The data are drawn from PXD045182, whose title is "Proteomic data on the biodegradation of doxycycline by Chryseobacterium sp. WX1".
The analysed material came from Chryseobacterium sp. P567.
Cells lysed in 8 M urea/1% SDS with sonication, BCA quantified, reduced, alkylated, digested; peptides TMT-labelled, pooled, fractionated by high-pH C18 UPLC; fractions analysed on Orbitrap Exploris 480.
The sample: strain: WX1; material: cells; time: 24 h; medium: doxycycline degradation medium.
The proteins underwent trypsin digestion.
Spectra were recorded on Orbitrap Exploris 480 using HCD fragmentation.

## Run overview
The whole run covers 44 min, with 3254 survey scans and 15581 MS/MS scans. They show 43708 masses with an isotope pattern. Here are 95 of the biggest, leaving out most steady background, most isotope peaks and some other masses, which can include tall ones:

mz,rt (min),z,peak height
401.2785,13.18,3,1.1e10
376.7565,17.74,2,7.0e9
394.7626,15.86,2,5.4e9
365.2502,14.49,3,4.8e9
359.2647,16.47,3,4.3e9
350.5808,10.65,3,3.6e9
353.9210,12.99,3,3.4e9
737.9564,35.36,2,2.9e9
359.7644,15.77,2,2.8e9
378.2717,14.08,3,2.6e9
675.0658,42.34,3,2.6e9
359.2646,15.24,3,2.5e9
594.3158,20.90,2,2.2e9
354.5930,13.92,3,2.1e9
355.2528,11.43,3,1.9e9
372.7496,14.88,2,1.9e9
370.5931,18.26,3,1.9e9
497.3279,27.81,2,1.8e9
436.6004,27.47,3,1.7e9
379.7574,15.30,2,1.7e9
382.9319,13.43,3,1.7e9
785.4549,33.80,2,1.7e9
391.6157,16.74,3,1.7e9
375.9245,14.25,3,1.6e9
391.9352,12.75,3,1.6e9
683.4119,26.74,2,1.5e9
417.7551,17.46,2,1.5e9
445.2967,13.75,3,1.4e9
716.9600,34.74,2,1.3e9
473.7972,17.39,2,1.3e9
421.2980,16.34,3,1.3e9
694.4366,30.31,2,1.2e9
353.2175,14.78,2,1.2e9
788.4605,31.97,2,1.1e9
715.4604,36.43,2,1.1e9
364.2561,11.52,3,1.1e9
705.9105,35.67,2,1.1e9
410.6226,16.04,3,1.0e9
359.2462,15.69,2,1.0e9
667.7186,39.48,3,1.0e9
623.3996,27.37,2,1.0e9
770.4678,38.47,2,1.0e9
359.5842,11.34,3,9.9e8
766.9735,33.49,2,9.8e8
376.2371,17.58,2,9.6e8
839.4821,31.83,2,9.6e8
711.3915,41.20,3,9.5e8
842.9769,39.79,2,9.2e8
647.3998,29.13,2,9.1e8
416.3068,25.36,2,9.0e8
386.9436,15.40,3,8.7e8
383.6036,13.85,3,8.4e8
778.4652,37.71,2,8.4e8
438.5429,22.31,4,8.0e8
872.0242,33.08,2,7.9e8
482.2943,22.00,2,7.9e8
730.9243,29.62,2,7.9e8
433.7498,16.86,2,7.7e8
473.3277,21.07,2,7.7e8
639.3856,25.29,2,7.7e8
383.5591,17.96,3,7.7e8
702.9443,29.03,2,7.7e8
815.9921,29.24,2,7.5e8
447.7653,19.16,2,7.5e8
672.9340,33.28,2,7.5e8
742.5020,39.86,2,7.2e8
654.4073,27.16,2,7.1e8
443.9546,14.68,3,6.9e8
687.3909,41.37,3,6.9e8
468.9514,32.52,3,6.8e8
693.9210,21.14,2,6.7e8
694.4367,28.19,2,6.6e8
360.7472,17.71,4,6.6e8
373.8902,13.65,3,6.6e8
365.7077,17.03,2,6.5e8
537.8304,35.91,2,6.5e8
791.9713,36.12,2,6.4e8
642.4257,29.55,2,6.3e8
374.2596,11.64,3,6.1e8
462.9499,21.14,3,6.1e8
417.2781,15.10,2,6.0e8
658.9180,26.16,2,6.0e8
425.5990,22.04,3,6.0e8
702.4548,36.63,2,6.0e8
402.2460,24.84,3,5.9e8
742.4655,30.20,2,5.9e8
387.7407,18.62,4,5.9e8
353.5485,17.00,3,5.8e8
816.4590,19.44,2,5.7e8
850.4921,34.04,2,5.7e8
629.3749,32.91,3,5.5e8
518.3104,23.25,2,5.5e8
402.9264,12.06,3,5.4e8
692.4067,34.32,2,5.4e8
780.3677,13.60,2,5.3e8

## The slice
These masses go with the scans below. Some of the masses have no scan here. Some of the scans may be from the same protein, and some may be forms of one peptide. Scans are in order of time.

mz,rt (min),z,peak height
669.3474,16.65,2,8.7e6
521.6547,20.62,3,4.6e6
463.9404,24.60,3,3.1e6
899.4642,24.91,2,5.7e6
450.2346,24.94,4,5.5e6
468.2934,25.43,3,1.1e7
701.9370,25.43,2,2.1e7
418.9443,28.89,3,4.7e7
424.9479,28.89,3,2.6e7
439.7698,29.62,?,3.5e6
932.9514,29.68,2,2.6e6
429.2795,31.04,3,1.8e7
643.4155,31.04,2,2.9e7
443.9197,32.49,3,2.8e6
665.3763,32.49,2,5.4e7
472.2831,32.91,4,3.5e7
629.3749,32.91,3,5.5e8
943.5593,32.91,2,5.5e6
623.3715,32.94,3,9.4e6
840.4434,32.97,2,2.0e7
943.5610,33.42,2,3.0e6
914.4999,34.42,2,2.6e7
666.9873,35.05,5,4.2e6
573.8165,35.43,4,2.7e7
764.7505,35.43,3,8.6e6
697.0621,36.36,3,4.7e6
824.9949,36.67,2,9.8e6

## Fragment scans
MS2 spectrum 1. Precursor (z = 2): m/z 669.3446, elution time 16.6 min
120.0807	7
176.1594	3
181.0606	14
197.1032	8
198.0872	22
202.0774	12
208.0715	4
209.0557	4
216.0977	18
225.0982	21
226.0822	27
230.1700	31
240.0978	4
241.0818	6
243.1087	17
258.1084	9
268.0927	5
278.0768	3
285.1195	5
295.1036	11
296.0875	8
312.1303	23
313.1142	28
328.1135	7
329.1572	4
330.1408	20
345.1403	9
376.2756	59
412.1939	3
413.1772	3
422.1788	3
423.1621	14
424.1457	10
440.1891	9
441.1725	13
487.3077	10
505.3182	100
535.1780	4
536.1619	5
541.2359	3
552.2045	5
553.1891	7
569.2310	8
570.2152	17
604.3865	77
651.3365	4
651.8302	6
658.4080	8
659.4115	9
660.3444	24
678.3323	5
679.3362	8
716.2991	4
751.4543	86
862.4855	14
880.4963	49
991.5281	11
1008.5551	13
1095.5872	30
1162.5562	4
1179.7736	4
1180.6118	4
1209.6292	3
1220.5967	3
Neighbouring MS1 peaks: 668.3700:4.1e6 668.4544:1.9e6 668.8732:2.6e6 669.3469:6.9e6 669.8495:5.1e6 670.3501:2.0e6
Fragment assignments:
m/z 376.2756: y1
m/z 505.3182: y2
m/z 604.3865: y3
m/z 751.4543: y4
m/z 880.4963: y5
m/z 1008.5551: y6
m/z 1095.5872: y7
m/z 1209.6292: y8
m/z 243.1087: b2
m/z 330.1408: b3
m/z 487.3077: y2-18
m/z 862.4855: y5-18
m/z 991.5281: y6-17
m/z 225.0982: b2-18
m/z 226.0822: b2-17
m/z 312.1303: b3-18
m/z 313.1142: b3-17
m/z 440.1891: b4-18
m/z 441.1725: b4-17
m/z 569.2310: b5-18
m/z 570.2152: b5-17
m/z 716.2991: b6-18
m/z 660.3444: parent-18(2+)
m/z 198.0872: internal SQ-18
m/z 216.0977: internal SQ
m/z 240.0978: internal QE-18
m/z 258.1084: internal QE
m/z 345.1403: internal SQE
m/z 120.0807: F immonium
m/z 230.1700: tag ion
Proposed peptides:
1. QNSQEFVEK[TMT6plex], probability 0.90
Protein: Cyclic-phosphate processing Receiver domain-containing protein (EU348_14580, A0A411DPP4, Chryseobacterium indologenes)

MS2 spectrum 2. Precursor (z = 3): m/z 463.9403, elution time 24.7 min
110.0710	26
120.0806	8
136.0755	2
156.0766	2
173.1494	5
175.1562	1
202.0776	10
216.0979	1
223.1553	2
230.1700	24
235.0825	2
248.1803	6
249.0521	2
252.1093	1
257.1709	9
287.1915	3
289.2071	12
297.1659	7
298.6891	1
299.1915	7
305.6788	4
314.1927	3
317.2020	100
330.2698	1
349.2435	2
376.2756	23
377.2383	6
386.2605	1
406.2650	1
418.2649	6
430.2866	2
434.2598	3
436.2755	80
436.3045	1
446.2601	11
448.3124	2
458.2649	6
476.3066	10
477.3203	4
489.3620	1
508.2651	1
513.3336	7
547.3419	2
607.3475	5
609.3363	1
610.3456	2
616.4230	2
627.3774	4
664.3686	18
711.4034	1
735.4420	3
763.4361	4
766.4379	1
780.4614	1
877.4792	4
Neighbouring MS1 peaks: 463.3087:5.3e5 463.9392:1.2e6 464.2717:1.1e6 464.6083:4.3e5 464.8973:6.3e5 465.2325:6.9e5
Fragment assignments:
m/z 376.2756: y1
m/z 513.3336: y2
m/z 257.1709: y2(2+)
m/z 627.3774: y3
m/z 314.1927: y3(2+)
m/z 377.2383: b1
m/z 476.3066: b2
m/z 607.3475: b3
m/z 664.3686: b4
m/z 763.4361: b5
m/z 877.4792: b6
m/z 610.3456: y3-17
m/z 305.6788: y3-17(2+)
m/z 766.4379: y5-17
m/z 349.2435: a1
m/z 448.3124: a2
m/z 735.4420: a5
m/z 458.2649: parent-17(3+)
m/z 110.0710: H immonium
m/z 120.0806: F immonium
m/z 230.1700: tag ion
Proposed peptides:
1. [TMT6plex]-FVMGVNHK[TMT6plex], probability 0.99
Protein: Glyceraldehyde-3-phosphate dehydrogenase (gap, A0A411DKE2, Chryseobacterium indologenes)

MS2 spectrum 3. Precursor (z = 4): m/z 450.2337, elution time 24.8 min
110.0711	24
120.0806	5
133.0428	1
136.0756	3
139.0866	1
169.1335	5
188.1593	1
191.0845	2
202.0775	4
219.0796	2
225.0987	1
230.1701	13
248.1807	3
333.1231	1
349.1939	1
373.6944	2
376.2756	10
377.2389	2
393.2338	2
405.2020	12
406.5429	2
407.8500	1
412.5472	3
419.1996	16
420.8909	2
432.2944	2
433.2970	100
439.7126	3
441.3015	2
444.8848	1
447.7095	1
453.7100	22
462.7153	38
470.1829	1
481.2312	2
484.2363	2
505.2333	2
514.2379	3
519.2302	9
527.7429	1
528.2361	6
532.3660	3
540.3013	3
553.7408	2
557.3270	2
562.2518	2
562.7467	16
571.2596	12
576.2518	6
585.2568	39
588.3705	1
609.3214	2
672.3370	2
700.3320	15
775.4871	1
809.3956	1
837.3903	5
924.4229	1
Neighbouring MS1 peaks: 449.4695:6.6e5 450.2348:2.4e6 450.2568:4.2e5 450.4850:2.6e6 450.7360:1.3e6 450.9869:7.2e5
Fragment assignments:
m/z 376.2756: y1
m/z 433.2970: y2
m/z 532.3660: y3
m/z 377.2389: b1
m/z 540.3013: b2
m/z 700.3320: b3
m/z 837.3903: b4
m/z 419.1996: b4(2+)
m/z 924.4229: b5
m/z 462.7153: b5(2+)
m/z 528.2361: b6(2+)
m/z 585.2568: b7(2+)
m/z 453.7100: b5-18(2+)
m/z 519.2302: b6-18(2+)
m/z 576.2518: b7-18(2+)
m/z 672.3370: a3
m/z 809.3956: a4
m/z 191.0845: internal SM-28
m/z 219.0796: internal SM
m/z 225.0987: internal HS
m/z 333.1231: internal SMN
m/z 470.1829: internal HSMN
m/z 110.0711: H immonium
m/z 120.0806: F immonium
m/z 133.0428: C(cam) immonium
m/z 136.0756: Y immonium
m/z 230.1701: tag ion
Proposed peptides:
1. [TMT6plex]-FYC[Carbamidomethyl]HSMNPVGK[TMT6plex], probability 0.98
Protein: Cyclic-phosphate processing Receiver domain-containing protein (EU348_14580, A0A411DPP4, Chryseobacterium indologenes)

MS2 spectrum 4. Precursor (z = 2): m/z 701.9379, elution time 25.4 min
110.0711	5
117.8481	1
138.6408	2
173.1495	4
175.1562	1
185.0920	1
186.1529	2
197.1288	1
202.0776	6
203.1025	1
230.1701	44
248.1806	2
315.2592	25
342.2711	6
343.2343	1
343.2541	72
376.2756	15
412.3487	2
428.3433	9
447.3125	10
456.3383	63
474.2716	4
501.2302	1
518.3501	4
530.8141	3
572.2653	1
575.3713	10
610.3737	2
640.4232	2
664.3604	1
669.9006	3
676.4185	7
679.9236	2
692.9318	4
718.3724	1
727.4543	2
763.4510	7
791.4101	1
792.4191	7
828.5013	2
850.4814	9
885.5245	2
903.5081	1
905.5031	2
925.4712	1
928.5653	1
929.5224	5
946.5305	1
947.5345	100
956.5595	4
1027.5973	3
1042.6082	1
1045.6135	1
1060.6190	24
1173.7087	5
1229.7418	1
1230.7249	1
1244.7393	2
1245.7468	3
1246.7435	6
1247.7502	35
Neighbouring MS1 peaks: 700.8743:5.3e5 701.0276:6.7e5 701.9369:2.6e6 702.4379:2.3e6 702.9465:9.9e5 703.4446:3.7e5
Fragment assignments:
m/z 376.2756: y1
m/z 447.3125: y2
m/z 518.3501: y3
m/z 575.3713: y4
m/z 676.4185: y5
m/z 763.4510: y6
m/z 850.4814: y7
m/z 947.5345: y8
m/z 474.2716: y8(2+)
m/z 1060.6190: y9
m/z 530.8141: y9(2+)
m/z 343.2541: b1
m/z 456.3383: b2
m/z 640.4232: b4
m/z 727.4543: b5
m/z 828.5013: b6
m/z 885.5245: b7
m/z 956.5595: b8
m/z 1027.5973: b9
m/z 929.5224: y8-18
m/z 1042.6082: y9-18
m/z 315.2592: a1
m/z 428.3433: a2
m/z 928.5653: a8
m/z 692.9318: parent-18(2+)
m/z 185.0920: internal PS
m/z 501.2302: internal PSSTGA
m/z 230.1701: tag ion
Proposed peptides:
1. [TMT6plex]-IIPSSTGAAK[TMT6plex], probability 0.99
Protein: Glyceraldehyde-3-phosphate dehydrogenase (gap, A0A411DKE2, Chryseobacterium indologenes)

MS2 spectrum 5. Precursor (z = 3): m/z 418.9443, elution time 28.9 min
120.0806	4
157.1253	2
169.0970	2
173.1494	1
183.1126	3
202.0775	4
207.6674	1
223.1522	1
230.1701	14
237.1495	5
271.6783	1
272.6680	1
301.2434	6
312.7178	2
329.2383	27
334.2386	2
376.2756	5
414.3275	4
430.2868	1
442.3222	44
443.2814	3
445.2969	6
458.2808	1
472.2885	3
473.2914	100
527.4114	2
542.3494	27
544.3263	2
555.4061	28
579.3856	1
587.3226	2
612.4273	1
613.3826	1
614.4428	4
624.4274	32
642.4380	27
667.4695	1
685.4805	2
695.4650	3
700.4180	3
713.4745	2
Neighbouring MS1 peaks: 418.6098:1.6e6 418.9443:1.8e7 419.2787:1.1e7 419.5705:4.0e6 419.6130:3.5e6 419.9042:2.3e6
Fragment assignments:
m/z 376.2756: y1
m/z 445.2969: y2
m/z 223.1522: y2(2+)
m/z 542.3494: y3
m/z 271.6783: y3(2+)
m/z 613.3826: y4
m/z 700.4180: y5
m/z 329.2383: b1
m/z 442.3222: b2
m/z 555.4061: b3
m/z 642.4380: b4
m/z 713.4745: b5
m/z 624.4274: b4-18
m/z 695.4650: b5-18
m/z 301.2434: a1
m/z 414.3275: a2
m/z 527.4114: a3
m/z 614.4428: a4
m/z 685.4805: a5
m/z 169.0970: internal AP
m/z 230.1701: tag ion
Proposed peptides:
1. [TMT6plex]-VILSAPS[Dehydrated]K[TMT6plex], probability 0.90
Protein: Glyceraldehyde-3-phosphate dehydrogenase (gap, A0A411DKE2, Chryseobacterium indologenes)

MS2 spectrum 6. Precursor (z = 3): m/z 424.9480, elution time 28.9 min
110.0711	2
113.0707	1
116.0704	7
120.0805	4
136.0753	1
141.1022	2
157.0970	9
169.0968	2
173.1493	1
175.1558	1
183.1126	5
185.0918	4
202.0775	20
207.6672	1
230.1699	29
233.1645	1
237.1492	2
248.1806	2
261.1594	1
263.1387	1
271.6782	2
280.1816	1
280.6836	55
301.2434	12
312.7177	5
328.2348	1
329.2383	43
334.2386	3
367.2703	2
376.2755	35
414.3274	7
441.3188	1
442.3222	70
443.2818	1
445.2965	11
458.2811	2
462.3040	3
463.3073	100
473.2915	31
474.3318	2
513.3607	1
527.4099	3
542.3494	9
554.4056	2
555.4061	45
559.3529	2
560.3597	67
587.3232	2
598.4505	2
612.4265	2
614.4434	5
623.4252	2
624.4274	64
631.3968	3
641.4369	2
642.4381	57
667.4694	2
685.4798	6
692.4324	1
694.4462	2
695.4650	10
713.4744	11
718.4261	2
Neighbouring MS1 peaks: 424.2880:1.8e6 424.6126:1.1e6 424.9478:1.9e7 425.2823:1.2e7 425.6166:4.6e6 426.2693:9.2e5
Against scan 5, the neutral mass is about 18.01 Da heavier. Recurring here: scan 5's b1, b2, b3, b4, b5 and y1. Moved by the same mass, divided by the ion's charge: that scan's y2 to 463.3073, y3 to 560.3597, y3(2+) to 280.6836, y4 to 631.3968, y5 to 718.4261.
Fragment assignments:
m/z 376.2755: y1
m/z 463.3073: y2
m/z 560.3597: y3
m/z 280.6836: y3(2+)
m/z 631.3968: y4
m/z 718.4261: y5
m/z 329.2383: b1
m/z 442.3222: b2
m/z 555.4061: b3
m/z 642.4381: b4
m/z 713.4744: b5
m/z 445.2965: y2-18
m/z 542.3494: y3-18
m/z 271.6782: y3-18(2+)
m/z 624.4274: b4-18
m/z 695.4650: b5-18
m/z 301.2434: a1
m/z 414.3274: a2
m/z 527.4099: a3
m/z 614.4434: a4
m/z 685.4798: a5
m/z 141.1022: internal AP-28
m/z 157.0970: internal PS-28
m/z 169.0968: internal AP
m/z 185.0918: internal PS
m/z 230.1699: tag ion
Proposed peptides:
1. [TMT6plex]-VILSAPSK[TMT6plex], probability 0.99
Protein: Glyceraldehyde-3-phosphate dehydrogenase (gap, A0A411DKE2, Chryseobacterium indologenes)

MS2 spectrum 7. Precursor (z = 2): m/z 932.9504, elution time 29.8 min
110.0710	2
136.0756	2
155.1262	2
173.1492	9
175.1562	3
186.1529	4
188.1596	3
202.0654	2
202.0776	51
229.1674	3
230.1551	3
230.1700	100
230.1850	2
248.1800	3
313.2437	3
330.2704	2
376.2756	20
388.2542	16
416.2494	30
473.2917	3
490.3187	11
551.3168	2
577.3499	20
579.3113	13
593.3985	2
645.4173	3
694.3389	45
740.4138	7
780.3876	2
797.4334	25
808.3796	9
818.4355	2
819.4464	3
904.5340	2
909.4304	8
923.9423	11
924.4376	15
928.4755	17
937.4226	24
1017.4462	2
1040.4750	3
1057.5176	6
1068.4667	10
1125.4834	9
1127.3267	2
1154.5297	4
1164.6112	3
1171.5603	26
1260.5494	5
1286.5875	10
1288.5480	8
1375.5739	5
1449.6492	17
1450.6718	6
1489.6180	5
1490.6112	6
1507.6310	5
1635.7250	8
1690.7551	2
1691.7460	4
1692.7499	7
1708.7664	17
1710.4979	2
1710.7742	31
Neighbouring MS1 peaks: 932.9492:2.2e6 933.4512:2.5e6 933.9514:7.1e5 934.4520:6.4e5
Fragment assignments:
m/z 376.2756: y1
m/z 490.3187: y2
m/z 577.3499: y3
m/z 740.4138: y4
m/z 797.4334: y5
m/z 928.4755: y6
m/z 1057.5176: y7
m/z 1171.5603: y8
m/z 1286.5875: y9
m/z 1449.6492: y10
m/z 416.2494: b1
m/z 579.3113: b2
m/z 694.3389: b3
m/z 808.3796: b4
m/z 937.4226: b5
m/z 1068.4667: b6
m/z 1125.4834: b7
m/z 1288.5480: b8
m/z 1375.5739: b9
m/z 1489.6180: b10
m/z 473.2917: y2-17
m/z 1154.5297: y8-17
m/z 388.2542: a1
m/z 551.3168: a2
m/z 780.3876: a4
m/z 909.4304: a5
m/z 1040.4750: a6
m/z 1260.5494: a8
m/z 923.9423: parent-18(2+)
m/z 924.4376: parent-17(2+)
m/z 136.0756: Y immonium
m/z 230.1700: tag ion
m/z 1490.6112: b10 isotope
Proposed peptides:
1. [TMT6plex]-WYDNEMGYSNK[TMT6plex], probability 0.99
Protein: Glyceraldehyde-3-phosphate dehydrogenase (gap, A0A411DKE2, Chryseobacterium indologenes)

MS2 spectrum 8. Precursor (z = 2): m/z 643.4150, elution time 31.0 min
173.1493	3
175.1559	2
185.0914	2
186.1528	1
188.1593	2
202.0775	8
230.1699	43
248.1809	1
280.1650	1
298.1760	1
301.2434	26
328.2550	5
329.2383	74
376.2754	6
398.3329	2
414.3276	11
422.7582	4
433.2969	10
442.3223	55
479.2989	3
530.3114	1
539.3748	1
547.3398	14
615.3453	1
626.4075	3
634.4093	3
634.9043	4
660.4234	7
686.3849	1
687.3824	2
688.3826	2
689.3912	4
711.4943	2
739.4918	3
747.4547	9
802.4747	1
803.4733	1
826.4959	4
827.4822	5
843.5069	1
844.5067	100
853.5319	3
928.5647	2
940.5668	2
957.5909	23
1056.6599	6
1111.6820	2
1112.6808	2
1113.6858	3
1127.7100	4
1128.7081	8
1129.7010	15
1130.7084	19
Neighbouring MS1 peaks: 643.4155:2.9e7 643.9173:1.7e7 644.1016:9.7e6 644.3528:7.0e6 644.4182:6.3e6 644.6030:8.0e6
Fragment assignments:
m/z 376.2754: y1
m/z 433.2969: y2
m/z 547.3398: y3
m/z 660.4234: y4
m/z 747.4547: y5
m/z 844.5067: y6
m/z 422.7582: y6(2+)
m/z 957.5909: y7
m/z 479.2989: y7(2+)
m/z 329.2383: b1
m/z 442.3223: b2
m/z 539.3748: b3
m/z 626.4075: b4
m/z 739.4918: b5
m/z 853.5319: b6
m/z 530.3114: y3-17
m/z 826.4959: y6-18
m/z 827.4822: y6-17
m/z 940.5668: y7-17
m/z 301.2434: a1
m/z 414.3276: a2
m/z 711.4943: a5
m/z 634.4093: parent-18(2+)
m/z 634.9043: parent-17(2+)
m/z 185.0914: internal PS
m/z 280.1650: internal IPS-18
m/z 298.1760: internal IPS
m/z 230.1699: tag ion
Proposed peptides:
1. [TMT6plex]-VIPSLNGK[TMT6plex], probability 0.99
Protein: Glyceraldehyde-3-phosphate dehydrogenase (gap, A0A411DKE2, Chryseobacterium indologenes)

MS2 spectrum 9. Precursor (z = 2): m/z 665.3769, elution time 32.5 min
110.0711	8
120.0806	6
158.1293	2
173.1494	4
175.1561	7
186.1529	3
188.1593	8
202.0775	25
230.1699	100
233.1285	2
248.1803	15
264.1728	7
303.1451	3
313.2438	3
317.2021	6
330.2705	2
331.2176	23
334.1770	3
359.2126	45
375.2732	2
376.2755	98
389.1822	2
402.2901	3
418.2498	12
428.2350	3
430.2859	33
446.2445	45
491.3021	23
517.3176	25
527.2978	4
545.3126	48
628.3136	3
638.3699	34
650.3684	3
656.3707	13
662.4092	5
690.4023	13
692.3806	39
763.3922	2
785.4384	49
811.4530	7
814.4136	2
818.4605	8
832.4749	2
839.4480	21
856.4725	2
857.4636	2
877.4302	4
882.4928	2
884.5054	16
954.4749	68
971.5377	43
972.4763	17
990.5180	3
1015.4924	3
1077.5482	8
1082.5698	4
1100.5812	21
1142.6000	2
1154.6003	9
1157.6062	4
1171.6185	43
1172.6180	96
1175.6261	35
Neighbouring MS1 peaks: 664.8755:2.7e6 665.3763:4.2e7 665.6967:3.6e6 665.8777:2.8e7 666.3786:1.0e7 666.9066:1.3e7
Fragment assignments:
m/z 376.2755: y1
m/z 491.3021: y2
m/z 638.3699: y3
m/z 785.4384: y4
m/z 884.5054: y5
m/z 971.5377: y6
m/z 359.2126: b1
m/z 446.2445: b2
m/z 545.3126: b3
m/z 692.3806: b4
m/z 839.4480: b5
m/z 954.4749: b6
m/z 428.2350: b2-18
m/z 527.2978: b3-18
m/z 331.2176: a1
m/z 418.2498: a2
m/z 517.3176: a3
m/z 811.4530: a5
m/z 656.3707: parent-18(2+)
m/z 334.1770: internal SVF
m/z 120.0806: F immonium
m/z 230.1699: tag ion
Proposed peptides:
1. [TMT6plex]-ESVFFN[Deamidated]K[TMT6plex], probability 0.99
Protein: Uncharacterized protein (EG352_13440, A0AAD0YXD9, Chryseobacterium indologenes)

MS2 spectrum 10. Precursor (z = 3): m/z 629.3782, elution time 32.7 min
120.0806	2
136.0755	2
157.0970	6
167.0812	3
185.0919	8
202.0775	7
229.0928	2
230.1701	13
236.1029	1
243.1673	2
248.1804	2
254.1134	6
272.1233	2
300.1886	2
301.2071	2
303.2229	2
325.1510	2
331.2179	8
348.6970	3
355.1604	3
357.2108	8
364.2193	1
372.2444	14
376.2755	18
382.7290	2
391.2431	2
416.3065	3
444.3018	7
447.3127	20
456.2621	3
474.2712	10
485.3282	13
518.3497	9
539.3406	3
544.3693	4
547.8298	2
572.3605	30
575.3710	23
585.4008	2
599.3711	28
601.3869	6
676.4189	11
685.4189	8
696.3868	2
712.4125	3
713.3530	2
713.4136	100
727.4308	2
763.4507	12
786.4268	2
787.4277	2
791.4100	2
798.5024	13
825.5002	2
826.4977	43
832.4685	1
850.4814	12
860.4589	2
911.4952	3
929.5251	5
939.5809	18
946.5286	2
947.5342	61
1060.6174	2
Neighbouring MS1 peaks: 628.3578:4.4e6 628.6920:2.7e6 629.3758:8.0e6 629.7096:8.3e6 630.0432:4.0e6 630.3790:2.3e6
Compared with scan 4, this peptide measures about 483.25 Da heavier. The peaks in common include that scan's y3, y4, y5, y6, y7, y8, y8(2+) and y9. Moved by the same mass: scan 4's b1 to 826.4977 (b6 here), b2 to 939.5809 (b7 here).
Fragment assignments:
m/z 376.2755: y1
m/z 447.3127: y2
m/z 518.3497: y3
m/z 575.3710: y4
m/z 676.4189: y5
m/z 763.4507: y6
m/z 850.4814: y7
m/z 947.5342: y8
m/z 474.2712: y8(2+)
m/z 1060.6174: y9
m/z 301.2071: b1
m/z 372.2444: b2
m/z 485.3282: b3
m/z 599.3711: b4
m/z 713.4136: b5
m/z 826.4977: b6
m/z 939.5809: b7
m/z 832.4685: y7-18
m/z 929.5251: y8-18
m/z 696.3868: b5-17
m/z 685.4189: a5
m/z 798.5024: a6
m/z 157.0970: internal PS-28
m/z 167.0812: internal PS-18
m/z 185.0919: internal PS
m/z 229.0928: internal NN
m/z 254.1134: internal PSS-18
m/z 272.1233: internal PSS
m/z 230.1701: tag ion
Proposed peptides:
1. [TMT6plex]-AALNNIIPSSTGAAK[TMT6plex], probability 0.90
Protein: Glyceraldehyde-3-phosphate dehydrogenase (gap, A0A411DKE2, Chryseobacterium indologenes)

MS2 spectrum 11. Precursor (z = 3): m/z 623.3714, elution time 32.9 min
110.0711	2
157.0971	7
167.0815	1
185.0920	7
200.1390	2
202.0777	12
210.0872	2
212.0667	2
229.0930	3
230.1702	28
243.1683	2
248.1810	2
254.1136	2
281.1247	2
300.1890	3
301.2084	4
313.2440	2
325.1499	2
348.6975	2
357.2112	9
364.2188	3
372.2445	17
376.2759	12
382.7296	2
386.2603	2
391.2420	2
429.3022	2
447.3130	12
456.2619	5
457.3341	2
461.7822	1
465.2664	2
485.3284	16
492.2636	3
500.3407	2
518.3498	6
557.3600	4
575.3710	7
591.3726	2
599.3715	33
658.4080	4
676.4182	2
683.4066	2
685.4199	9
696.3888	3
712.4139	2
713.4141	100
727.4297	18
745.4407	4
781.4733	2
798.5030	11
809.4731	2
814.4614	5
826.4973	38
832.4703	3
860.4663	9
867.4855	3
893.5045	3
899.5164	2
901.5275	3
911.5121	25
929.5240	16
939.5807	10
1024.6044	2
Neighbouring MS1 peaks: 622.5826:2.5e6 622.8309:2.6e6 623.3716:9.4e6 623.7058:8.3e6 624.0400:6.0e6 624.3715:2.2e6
Fragment assignments:
m/z 376.2759: y1
m/z 447.3130: y2
m/z 518.3498: y3
m/z 575.3710: y4
m/z 676.4182: y5
m/z 745.4407: y6
m/z 832.4703: y7
m/z 929.5240: y8
m/z 465.2664: y8(2+)
m/z 301.2084: b1
m/z 372.2445: b2
m/z 485.3284: b3
m/z 599.3715: b4
m/z 713.4141: b5
m/z 826.4973: b6
m/z 939.5807: b7
m/z 429.3022: y2-18
m/z 500.3407: y3-18
m/z 557.3600: y4-18
m/z 658.4080: y5-18
m/z 727.4297: y6-18
m/z 364.2188: y6-18(2+)
m/z 814.4614: y7-18
m/z 911.5121: y8-18
m/z 456.2619: y8-18(2+)
m/z 1024.6044: y9-18
m/z 696.3888: b5-17
m/z 809.4731: b6-17
m/z 457.3341: a3
m/z 685.4199: a5
m/z 798.5030: a6
m/z 157.0971: internal PS-28
m/z 167.0815: internal PS-18
m/z 185.0920: internal PS
m/z 229.0930: internal NN
m/z 254.1136: internal PSS[Dehydrated]
m/z 230.1702: tag ion
Proposed peptides:
1. [TMT6plex]-AALNNIIPSS[Dehydrated]TGAAK[TMT6plex], probability 0.45
2. [TMT6plex]-AALNNIIPSST[Dehydrated]GAAK[TMT6plex], probability 0.35
3. [TMT6plex]-AALNNIIPS[Dehydrated]STGAAK[TMT6plex], probability 0.10
Positional isomers that this scan does not fully resolve.
Protein: Glyceraldehyde-3-phosphate dehydrogenase (gap, A0A411DKE2, Chryseobacterium indologenes)

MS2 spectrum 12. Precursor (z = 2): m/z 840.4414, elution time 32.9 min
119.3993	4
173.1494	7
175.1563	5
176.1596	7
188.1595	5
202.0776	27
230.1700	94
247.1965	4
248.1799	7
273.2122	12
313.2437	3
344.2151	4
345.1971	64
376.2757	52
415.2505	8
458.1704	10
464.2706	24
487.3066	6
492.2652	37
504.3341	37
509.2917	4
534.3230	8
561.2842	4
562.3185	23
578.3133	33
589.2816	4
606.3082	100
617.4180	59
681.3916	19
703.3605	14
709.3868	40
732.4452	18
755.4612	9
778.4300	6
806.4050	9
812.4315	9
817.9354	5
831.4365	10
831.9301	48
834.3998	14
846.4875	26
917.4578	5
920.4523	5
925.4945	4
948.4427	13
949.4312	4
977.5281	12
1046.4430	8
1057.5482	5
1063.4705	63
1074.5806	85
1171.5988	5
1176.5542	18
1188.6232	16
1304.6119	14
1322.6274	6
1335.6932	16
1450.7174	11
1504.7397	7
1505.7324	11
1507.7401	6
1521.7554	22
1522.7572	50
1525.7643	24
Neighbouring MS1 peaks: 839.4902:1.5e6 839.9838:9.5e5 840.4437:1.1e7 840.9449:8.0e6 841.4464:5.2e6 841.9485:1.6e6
Fragment assignments:
m/z 376.2757: y1
m/z 504.3341: y2
m/z 617.4180: y3
m/z 732.4452: y4
m/z 846.4875: y5
m/z 977.5281: y6
m/z 1074.5806: y7
m/z 1188.6232: y8
m/z 1335.6932: y9
m/z 345.1971: b1
m/z 492.2652: b2
m/z 606.3082: b3
m/z 703.3605: b4
m/z 834.3998: b5
m/z 948.4427: b6
m/z 1063.4705: b7
m/z 1176.5542: b8
m/z 1304.6119: b9
m/z 487.3066: y2-17
m/z 1057.5482: y7-17
m/z 1171.5988: y8-17
m/z 589.2816: b3-17
m/z 1046.4430: b7-17
m/z 464.2706: a2
m/z 578.3133: a3
m/z 806.4050: a5
m/z 920.4523: a6
m/z 831.4365: parent-18(2+)
m/z 831.9301: parent-17(2+)
m/z 458.1704: internal PMND
m/z 230.1700: tag ion
Proposed peptides:
1. [TMT6plex]-DFNPMNDIQK[TMT6plex], probability 0.99
Protein: Sec-independent protein translocase protein TatA (tatA, A0A411DM28, Chryseobacterium indologenes)

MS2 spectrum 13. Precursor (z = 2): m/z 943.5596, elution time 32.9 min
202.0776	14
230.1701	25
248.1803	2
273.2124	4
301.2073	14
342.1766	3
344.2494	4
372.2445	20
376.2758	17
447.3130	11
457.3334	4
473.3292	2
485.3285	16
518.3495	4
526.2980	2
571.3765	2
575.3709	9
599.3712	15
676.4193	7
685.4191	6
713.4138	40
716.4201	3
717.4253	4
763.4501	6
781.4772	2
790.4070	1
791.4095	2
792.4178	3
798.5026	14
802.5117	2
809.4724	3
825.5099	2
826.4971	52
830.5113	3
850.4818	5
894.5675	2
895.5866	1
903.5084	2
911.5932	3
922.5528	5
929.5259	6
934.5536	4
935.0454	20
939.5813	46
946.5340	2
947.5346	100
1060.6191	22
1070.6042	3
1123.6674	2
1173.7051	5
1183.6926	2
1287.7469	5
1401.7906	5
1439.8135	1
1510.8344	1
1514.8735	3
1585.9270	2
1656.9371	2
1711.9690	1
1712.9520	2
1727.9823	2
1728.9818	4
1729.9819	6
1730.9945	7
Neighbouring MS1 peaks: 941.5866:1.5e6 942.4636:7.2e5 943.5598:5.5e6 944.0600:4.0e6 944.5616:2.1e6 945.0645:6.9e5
The same neutral mass as scan 10, in a different charge state and at about the same time. Shared peaks include that scan's y2, y3, y4, y5, y6, y7, y8 and y9.
Fragment assignments:
m/z 376.2758: y1
m/z 447.3130: y2
m/z 518.3495: y3
m/z 575.3709: y4
m/z 676.4193: y5
m/z 763.4501: y6
m/z 850.4818: y7
m/z 947.5346: y8
m/z 1060.6191: y9
m/z 1173.7051: y10
m/z 1287.7469: y11
m/z 1401.7906: y12
m/z 1514.8735: y13
m/z 301.2073: b1
m/z 372.2445: b2
m/z 485.3285: b3
m/z 599.3712: b4
m/z 713.4138: b5
m/z 826.4971: b6
m/z 939.5813: b7
m/z 1123.6674: b9
m/z 1439.8135: b13
m/z 1510.8344: b14
m/z 929.5259: y8-18
m/z 809.4724: b6-17
m/z 922.5528: b7-17
m/z 273.2124: a1
m/z 344.2494: a2
m/z 457.3334: a3
m/z 571.3765: a4
m/z 685.4191: a5
m/z 798.5026: a6
m/z 911.5932: a7
m/z 934.5536: parent-18(2+)
m/z 935.0454: parent-17(2+)
m/z 342.1766: internal LNN
m/z 230.1701: tag ion
Proposed peptides:
1. [TMT6plex]-AALNNIIPSSTGAAK[TMT6plex], probability 0.99
Protein: Glyceraldehyde-3-phosphate dehydrogenase (gap, A0A411DKE2, Chryseobacterium indologenes)

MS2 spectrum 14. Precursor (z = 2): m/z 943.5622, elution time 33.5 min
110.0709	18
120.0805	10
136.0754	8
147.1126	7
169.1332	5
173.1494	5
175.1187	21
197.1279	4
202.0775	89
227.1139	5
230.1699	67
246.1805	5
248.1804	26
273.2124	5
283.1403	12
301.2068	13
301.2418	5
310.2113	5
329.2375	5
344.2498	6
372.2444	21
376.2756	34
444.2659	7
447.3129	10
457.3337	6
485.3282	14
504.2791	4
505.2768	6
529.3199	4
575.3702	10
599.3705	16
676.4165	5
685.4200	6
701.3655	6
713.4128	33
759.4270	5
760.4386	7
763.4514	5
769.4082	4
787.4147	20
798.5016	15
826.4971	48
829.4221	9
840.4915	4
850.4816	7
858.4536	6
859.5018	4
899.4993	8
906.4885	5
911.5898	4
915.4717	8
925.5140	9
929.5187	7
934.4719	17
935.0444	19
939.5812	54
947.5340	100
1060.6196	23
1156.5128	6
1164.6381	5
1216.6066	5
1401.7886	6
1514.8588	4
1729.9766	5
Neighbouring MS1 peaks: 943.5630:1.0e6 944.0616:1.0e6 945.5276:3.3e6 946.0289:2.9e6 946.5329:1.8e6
Same neutral mass as scan 10, at another charge. Shared peaks include that scan's y1, y2, y4, y5, y6, y7, y8 and y9.
Fragment assignments:
m/z 376.2756: y1
m/z 447.3129: y2
m/z 575.3702: y4
m/z 676.4165: y5
m/z 763.4514: y6
m/z 850.4816: y7
m/z 947.5340: y8
m/z 1060.6196: y9
m/z 1401.7886: y12
m/z 1514.8588: y13
m/z 301.2068: b1
m/z 372.2444: b2
m/z 485.3282: b3
m/z 599.3705: b4
m/z 713.4128: b5
m/z 826.4971: b6
m/z 939.5812: b7
m/z 929.5187: y8-18
m/z 273.2124: a1
m/z 344.2498: a2
m/z 457.3337: a3
m/z 685.4200: a5
m/z 798.5016: a6
m/z 911.5898: a7
m/z 935.0444: parent-17(2+)
m/z 230.1699: tag ion
Proposed peptides:
1. [TMT6plex]-AALNNIIPSSTGAAK[TMT6plex], probability 0.99
Protein: Glyceraldehyde-3-phosphate dehydrogenase (gap, A0A411DKE2, Chryseobacterium indologenes)

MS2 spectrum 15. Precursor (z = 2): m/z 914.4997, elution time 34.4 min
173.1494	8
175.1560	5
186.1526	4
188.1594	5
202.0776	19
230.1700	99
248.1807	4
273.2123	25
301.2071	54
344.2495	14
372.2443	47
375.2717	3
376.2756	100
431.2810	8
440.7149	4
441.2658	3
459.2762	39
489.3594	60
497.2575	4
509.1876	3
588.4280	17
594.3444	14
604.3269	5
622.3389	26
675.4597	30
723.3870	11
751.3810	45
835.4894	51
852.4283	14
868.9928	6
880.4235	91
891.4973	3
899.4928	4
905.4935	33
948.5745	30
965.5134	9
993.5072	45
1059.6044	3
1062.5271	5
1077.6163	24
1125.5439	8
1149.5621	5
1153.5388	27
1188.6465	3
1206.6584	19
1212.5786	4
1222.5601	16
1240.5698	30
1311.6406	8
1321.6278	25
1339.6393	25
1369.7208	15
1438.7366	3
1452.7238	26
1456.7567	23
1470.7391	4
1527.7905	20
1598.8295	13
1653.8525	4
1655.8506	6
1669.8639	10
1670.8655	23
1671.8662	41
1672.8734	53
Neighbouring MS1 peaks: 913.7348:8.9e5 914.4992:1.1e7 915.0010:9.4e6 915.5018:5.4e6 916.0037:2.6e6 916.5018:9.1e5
Fragment assignments:
m/z 376.2756: y1
m/z 489.3594: y2
m/z 588.4280: y3
m/z 675.4597: y4
m/z 835.4894: y5
m/z 948.5745: y6
m/z 1077.6163: y7
m/z 1206.6584: y8
m/z 1369.7208: y9
m/z 1456.7567: y10
m/z 1527.7905: y11
m/z 301.2071: b1
m/z 372.2443: b2
m/z 459.2762: b3
m/z 622.3389: b4
m/z 751.3810: b5
m/z 880.4235: b6
m/z 993.5072: b7
m/z 1153.5388: b8
m/z 1240.5698: b9
m/z 1339.6393: b10
m/z 1452.7238: b11
m/z 1059.6044: y7-18
m/z 1188.6465: y8-18
m/z 1438.7366: y10-18
m/z 441.2658: b3-18
m/z 604.3269: b4-18
m/z 1222.5601: b9-18
m/z 1321.6278: b10-18
m/z 273.2123: a1
m/z 344.2495: a2
m/z 431.2810: a3
m/z 594.3444: a4
m/z 723.3870: a5
m/z 852.4283: a6
m/z 965.5134: a7
m/z 1125.5439: a8
m/z 1212.5786: a9
m/z 1311.6406: a10
m/z 905.4935: parent-18(2+)
m/z 509.1876: internal SYEE
m/z 230.1700: tag ion
Proposed peptides:
1. [TMT6plex]-AASYEEIC[Carbamidomethyl]SVIK[TMT6plex], probability 0.99
Protein: Glyceraldehyde-3-phosphate dehydrogenase (gap, A0A411DKE2, Chryseobacterium indologenes)

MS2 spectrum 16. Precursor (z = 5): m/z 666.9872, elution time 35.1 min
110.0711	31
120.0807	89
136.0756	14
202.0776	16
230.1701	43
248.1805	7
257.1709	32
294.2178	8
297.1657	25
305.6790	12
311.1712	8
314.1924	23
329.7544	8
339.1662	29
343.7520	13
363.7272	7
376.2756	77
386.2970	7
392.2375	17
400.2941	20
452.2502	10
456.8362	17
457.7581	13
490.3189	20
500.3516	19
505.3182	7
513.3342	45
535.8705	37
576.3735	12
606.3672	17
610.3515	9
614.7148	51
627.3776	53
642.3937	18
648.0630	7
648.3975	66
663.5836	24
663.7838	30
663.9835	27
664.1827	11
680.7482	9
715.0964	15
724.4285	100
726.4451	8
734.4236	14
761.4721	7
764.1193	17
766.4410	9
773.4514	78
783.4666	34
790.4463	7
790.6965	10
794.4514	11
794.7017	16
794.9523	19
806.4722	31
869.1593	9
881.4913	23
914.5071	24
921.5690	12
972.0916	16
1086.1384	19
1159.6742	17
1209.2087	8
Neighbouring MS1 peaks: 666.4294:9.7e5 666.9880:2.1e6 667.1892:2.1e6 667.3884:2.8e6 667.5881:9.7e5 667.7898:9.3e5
Relative to scan 2, the neutral mass is about 1941.10 Da heavier. Shared peaks include that scan's y1, y2, y2(2+), y3 and y3(2+).
Fragment assignments:
m/z 376.2756: y1
m/z 513.3342: y2
m/z 257.1709: y2(2+)
m/z 627.3776: y3
m/z 314.1924: y3(2+)
m/z 726.4451: y4
m/z 363.7272: y4(2+)
m/z 783.4666: y5
m/z 392.2375: y5(2+)
m/z 914.5071: y6
m/z 457.7581: y6(2+)
m/z 294.2178: b1(2+)
m/z 343.7520: b2(2+)
m/z 400.2941: b3(2+)
m/z 456.8362: b4(2+)
m/z 500.3516: b5(2+)
m/z 535.8705: b6(2+)
m/z 576.3735: b10(3+)
m/z 921.5690: b11(2+)
m/z 614.7148: b11(3+)
m/z 972.0916: b12(2+)
m/z 648.3975: b12(3+)
m/z 680.7482: b13(3+)
m/z 1086.1384: b14(2+)
m/z 724.4285: b14(3+)
m/z 1159.6742: b15(2+)
m/z 773.4514: b15(3+)
m/z 1209.2087: b16(2+)
m/z 806.4722: b16(3+)
m/z 869.1593: b18(3+)
m/z 610.3515: y3-17
m/z 305.6790: y3-17(2+)
m/z 766.4410: y5-17
m/z 663.5836: parent-17(5+)
m/z 110.0711: H immonium
m/z 120.0807: F immonium
m/z 230.1701: tag ion
m/z 663.7838: parent-17(5+) isotope
m/z 663.9835: parent-17(5+) 2nd isotope
m/z 664.1827: parent-17(5+) 3rd isotope
Proposed peptides:
1. [TMT6plex]-K[TMT6plex]VILSAPSK[TMT6plex]DDTPMFVMGVNHK[TMT6plex], probability 0.99
Protein: Glyceraldehyde-3-phosphate dehydrogenase (gap, A0A411DKE2, Chryseobacterium indologenes)

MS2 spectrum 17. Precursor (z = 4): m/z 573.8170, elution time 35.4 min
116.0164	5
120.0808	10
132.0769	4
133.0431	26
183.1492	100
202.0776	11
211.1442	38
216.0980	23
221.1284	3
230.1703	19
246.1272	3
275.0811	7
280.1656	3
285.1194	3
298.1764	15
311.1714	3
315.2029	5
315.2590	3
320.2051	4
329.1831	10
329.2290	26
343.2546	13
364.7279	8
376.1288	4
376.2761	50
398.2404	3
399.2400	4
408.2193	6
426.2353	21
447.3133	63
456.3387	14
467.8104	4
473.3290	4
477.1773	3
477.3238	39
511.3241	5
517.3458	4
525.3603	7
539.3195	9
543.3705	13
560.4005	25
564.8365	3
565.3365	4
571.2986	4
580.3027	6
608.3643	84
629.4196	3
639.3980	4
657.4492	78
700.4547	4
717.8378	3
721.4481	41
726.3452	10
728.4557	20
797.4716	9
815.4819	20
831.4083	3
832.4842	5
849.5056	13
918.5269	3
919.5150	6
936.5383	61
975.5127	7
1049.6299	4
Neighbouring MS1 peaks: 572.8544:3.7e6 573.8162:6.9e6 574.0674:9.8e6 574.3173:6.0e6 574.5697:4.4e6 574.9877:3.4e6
Fragment assignments:
m/z 376.2761: y1
m/z 447.3133: y2
m/z 560.4005: y3
m/z 657.4492: y4
m/z 329.2290: y4(2+)
m/z 343.2546: b1
m/z 456.3387: b2
m/z 543.3705: b3
m/z 728.4557: b5
m/z 815.4819: b6
m/z 975.5127: b7
m/z 525.3603: b3-18
m/z 639.3980: b4-18
m/z 797.4716: b6-18
m/z 315.2590: a1
m/z 700.4547: a5
m/z 376.1288: internal TNC[Carbamidomethyl]
m/z 477.1773: internal C[Carbamidomethyl]TTN
m/z 133.0431: C(cam) immonium
m/z 230.1703: tag ion
Proposed peptides:
1. [TMT6plex]-ILSNASC[Carbamidomethyl]TTNC[Carbamidomethyl]LAPLAK[TMT6plex], probability 0.99
Protein: Glyceraldehyde-3-phosphate dehydrogenase (gap, A0A411DKE2, Chryseobacterium indologenes)

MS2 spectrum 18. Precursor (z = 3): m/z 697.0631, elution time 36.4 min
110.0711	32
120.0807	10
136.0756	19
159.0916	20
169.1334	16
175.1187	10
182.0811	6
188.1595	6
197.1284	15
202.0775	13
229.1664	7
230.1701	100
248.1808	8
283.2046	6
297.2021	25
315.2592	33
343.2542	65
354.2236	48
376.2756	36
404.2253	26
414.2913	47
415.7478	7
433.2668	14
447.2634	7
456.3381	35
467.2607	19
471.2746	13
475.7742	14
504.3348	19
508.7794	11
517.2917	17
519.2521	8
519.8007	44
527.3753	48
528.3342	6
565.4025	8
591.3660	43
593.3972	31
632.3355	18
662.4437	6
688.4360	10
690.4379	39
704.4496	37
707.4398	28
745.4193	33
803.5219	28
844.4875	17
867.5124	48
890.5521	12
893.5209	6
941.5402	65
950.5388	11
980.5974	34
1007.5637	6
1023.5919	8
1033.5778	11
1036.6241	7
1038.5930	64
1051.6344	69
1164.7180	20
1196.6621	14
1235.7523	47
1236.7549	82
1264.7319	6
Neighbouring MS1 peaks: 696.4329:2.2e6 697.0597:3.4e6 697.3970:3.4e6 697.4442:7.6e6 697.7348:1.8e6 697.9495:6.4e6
Fragment assignments:
m/z 175.1187: y1
m/z 404.2253: y3
m/z 519.2521: y4
m/z 632.3355: y5
m/z 745.4193: y6
m/z 844.4875: y7
m/z 941.5402: y8
m/z 471.2746: y8(2+)
m/z 1038.5930: y9
m/z 519.8007: y9(2+)
m/z 1196.6621: y11
m/z 343.2542: b1
m/z 456.3381: b2
m/z 593.3972: b3
m/z 297.2021: b3(2+)
m/z 707.4398: b4
m/z 354.2236: b4(2+)
m/z 893.5209: b5
m/z 447.2634: b5(2+)
m/z 950.5388: b6
m/z 475.7742: b6(2+)
m/z 467.2607: b6-17(2+)
m/z 1033.5778: b7-18
m/z 517.2917: b7-18(2+)
m/z 315.2592: a1
m/z 565.4025: a3
m/z 169.1334: internal PV-28
m/z 197.1284: internal PV
m/z 110.0711: H immonium
m/z 159.0916: W immonium
m/z 230.1701: tag ion
Proposed peptides:
1. [TMT6plex]-LLHNWGTPPVILDQTR, probability 0.99
Protein: Outer membrane protein assembly factor (EU348_22005, A0A411DTM6, Chryseobacterium indologenes)

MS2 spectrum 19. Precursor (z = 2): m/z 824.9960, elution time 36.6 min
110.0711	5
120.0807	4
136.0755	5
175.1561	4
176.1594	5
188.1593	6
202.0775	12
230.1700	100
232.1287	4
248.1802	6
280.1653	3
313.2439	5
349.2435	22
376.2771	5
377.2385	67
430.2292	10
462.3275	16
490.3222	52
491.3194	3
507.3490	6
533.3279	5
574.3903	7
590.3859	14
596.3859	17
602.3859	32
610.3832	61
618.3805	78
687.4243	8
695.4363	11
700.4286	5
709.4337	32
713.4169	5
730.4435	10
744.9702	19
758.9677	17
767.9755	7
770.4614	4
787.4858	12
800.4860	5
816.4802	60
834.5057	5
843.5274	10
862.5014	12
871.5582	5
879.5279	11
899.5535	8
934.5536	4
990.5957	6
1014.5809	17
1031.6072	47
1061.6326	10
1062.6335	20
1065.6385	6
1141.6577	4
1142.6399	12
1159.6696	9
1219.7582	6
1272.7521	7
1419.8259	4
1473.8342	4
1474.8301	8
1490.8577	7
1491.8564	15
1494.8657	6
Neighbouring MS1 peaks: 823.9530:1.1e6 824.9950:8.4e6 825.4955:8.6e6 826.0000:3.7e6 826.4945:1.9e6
Fragment assignments:
m/z 232.1287: y2
m/z 430.2292: y4
m/z 787.4858: y5
m/z 934.5536: y6
m/z 1031.6072: y7
m/z 1159.6696: y8
m/z 1272.7521: y9
m/z 377.2385: b1
m/z 490.3222: b2
m/z 618.3805: b3
m/z 862.5014: b5
m/z 1219.7582: b6
m/z 610.3832: b6(2+)
m/z 709.4337: b8(2+)
m/z 758.9677: b9(2+)
m/z 770.4614: y5-17
m/z 1014.5809: y7-17
m/z 1141.6577: y8-18
m/z 1142.6399: y8-17
m/z 700.4286: b8-18(2+)
m/z 349.2435: a1
m/z 462.3275: a2
m/z 590.3859: a3
m/z 834.5057: a5
m/z 816.4802: parent-17(2+)
m/z 602.3859: internal PFK[TMT6plex]
m/z 730.4435: internal QPFK[TMT6plex]
m/z 800.4860: internal PFK[TMT6plex]PT
m/z 899.5535: internal PFK[TMT6plex]PTV
m/z 120.0807: F immonium
m/z 230.1700: tag ion
Proposed peptides:
1. [TMT6plex]-FIQPFK[TMT6plex]PTVN, probability 0.99
Protein: Outer membrane protein assembly factor (EU348_22005, A0A411DTM6, Chryseobacterium indologenes)

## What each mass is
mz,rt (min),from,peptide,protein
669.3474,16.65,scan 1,QNSQEFVEK[TMT6plex],Cyclic-phosphate processing Receiver domain-containing protein (A0A411DPP4)
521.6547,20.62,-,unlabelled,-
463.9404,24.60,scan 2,[TMT6plex]-FVMGVNHK[TMT6plex],gap
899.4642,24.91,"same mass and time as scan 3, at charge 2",[TMT6plex]-FYC[Carbamidomethyl]HSMNPVGK[TMT6plex],Cyclic-phosphate processing Receiver domain-containing protein (A0A411DPP4)
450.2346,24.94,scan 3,[TMT6plex]-FYC[Carbamidomethyl]HSMNPVGK[TMT6plex],Cyclic-phosphate processing Receiver domain-containing protein (A0A411DPP4)
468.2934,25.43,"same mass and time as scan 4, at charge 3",[TMT6plex]-IIPSSTGAAK[TMT6plex],gap
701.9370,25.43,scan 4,[TMT6plex]-IIPSSTGAAK[TMT6plex],gap
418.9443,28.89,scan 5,[TMT6plex]-VILSAPS[Dehydrated]K[TMT6plex],gap
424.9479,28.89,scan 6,[TMT6plex]-VILSAPSK[TMT6plex],gap
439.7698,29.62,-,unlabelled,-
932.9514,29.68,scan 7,[TMT6plex]-WYDNEMGYSNK[TMT6plex],gap
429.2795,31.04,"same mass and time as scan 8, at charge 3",[TMT6plex]-VIPSLNGK[TMT6plex],gap
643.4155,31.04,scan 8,[TMT6plex]-VIPSLNGK[TMT6plex],gap
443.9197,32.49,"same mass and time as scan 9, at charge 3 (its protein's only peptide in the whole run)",[TMT6plex]-ESVFFN[Deamidated]K[TMT6plex],Uncharacterized protein (A0AAD0YXD9) (rests on one peptide)
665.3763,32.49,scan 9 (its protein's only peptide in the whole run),[TMT6plex]-ESVFFN[Deamidated]K[TMT6plex],Uncharacterized protein (A0AAD0YXD9) (rests on one peptide)
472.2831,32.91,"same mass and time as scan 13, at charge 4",[TMT6plex]-AALNNIIPSSTGAAK[TMT6plex],gap
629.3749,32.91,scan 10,[TMT6plex]-AALNNIIPSSTGAAK[TMT6plex],gap
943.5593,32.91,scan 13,[TMT6plex]-AALNNIIPSSTGAAK[TMT6plex],gap
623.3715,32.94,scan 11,[TMT6plex]-AALNNIIPSS[Dehydrated]TGAAK[TMT6plex] (site uncertain),gap
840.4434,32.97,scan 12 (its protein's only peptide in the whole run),[TMT6plex]-DFNPMNDIQK[TMT6plex],tatA (rests on one peptide)
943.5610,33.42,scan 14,[TMT6plex]-AALNNIIPSSTGAAK[TMT6plex],gap
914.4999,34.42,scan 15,[TMT6plex]-AASYEEIC[Carbamidomethyl]SVIK[TMT6plex],gap
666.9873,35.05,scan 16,[TMT6plex]-K[TMT6plex]VILSAPSK[TMT6plex]DDTPMFVMGVNHK[TMT6plex],gap
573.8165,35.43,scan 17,[TMT6plex]-ILSNASC[Carbamidomethyl]TTNC[Carbamidomethyl]LAPLAK[TMT6plex],gap
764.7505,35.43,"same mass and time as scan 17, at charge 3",[TMT6plex]-ILSNASC[Carbamidomethyl]TTNC[Carbamidomethyl]LAPLAK[TMT6plex],gap
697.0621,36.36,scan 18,[TMT6plex]-LLHNWGTPPVILDQTR,Outer membrane protein assembly factor (A0A411DTM6)
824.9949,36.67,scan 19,[TMT6plex]-FIQPFK[TMT6plex]PTVN,Outer membrane protein assembly factor (A0A411DTM6)

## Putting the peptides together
- Scans 1 and 3: 2 peptides of Cyclic-phosphate processing Receiver domain-containing protein (EU348_14580, A0A411DPP4, Chryseobacterium indologenes). These scans cover residues 69-77 and 100-110 of its 123 residues.
- Scans 2, 4, 5, 6, 7, 8, 10, 11, 13, 14, 15, 16 and 17: 9 peptides of Glyceraldehyde-3-phosphate dehydrogenase (gap, A0A411DKE2, Chryseobacterium indologenes). These scans cover residues 117-138, 146-162, 201-215, 220-227, 252-263 and 313-323 of its 334 residues.
- Scans 18 and 19: 2 peptides of Outer membrane protein assembly factor (EU348_22005, A0A411DTM6, Chryseobacterium indologenes). These scans cover residues 132-147 and 853-862 of its 869 residues.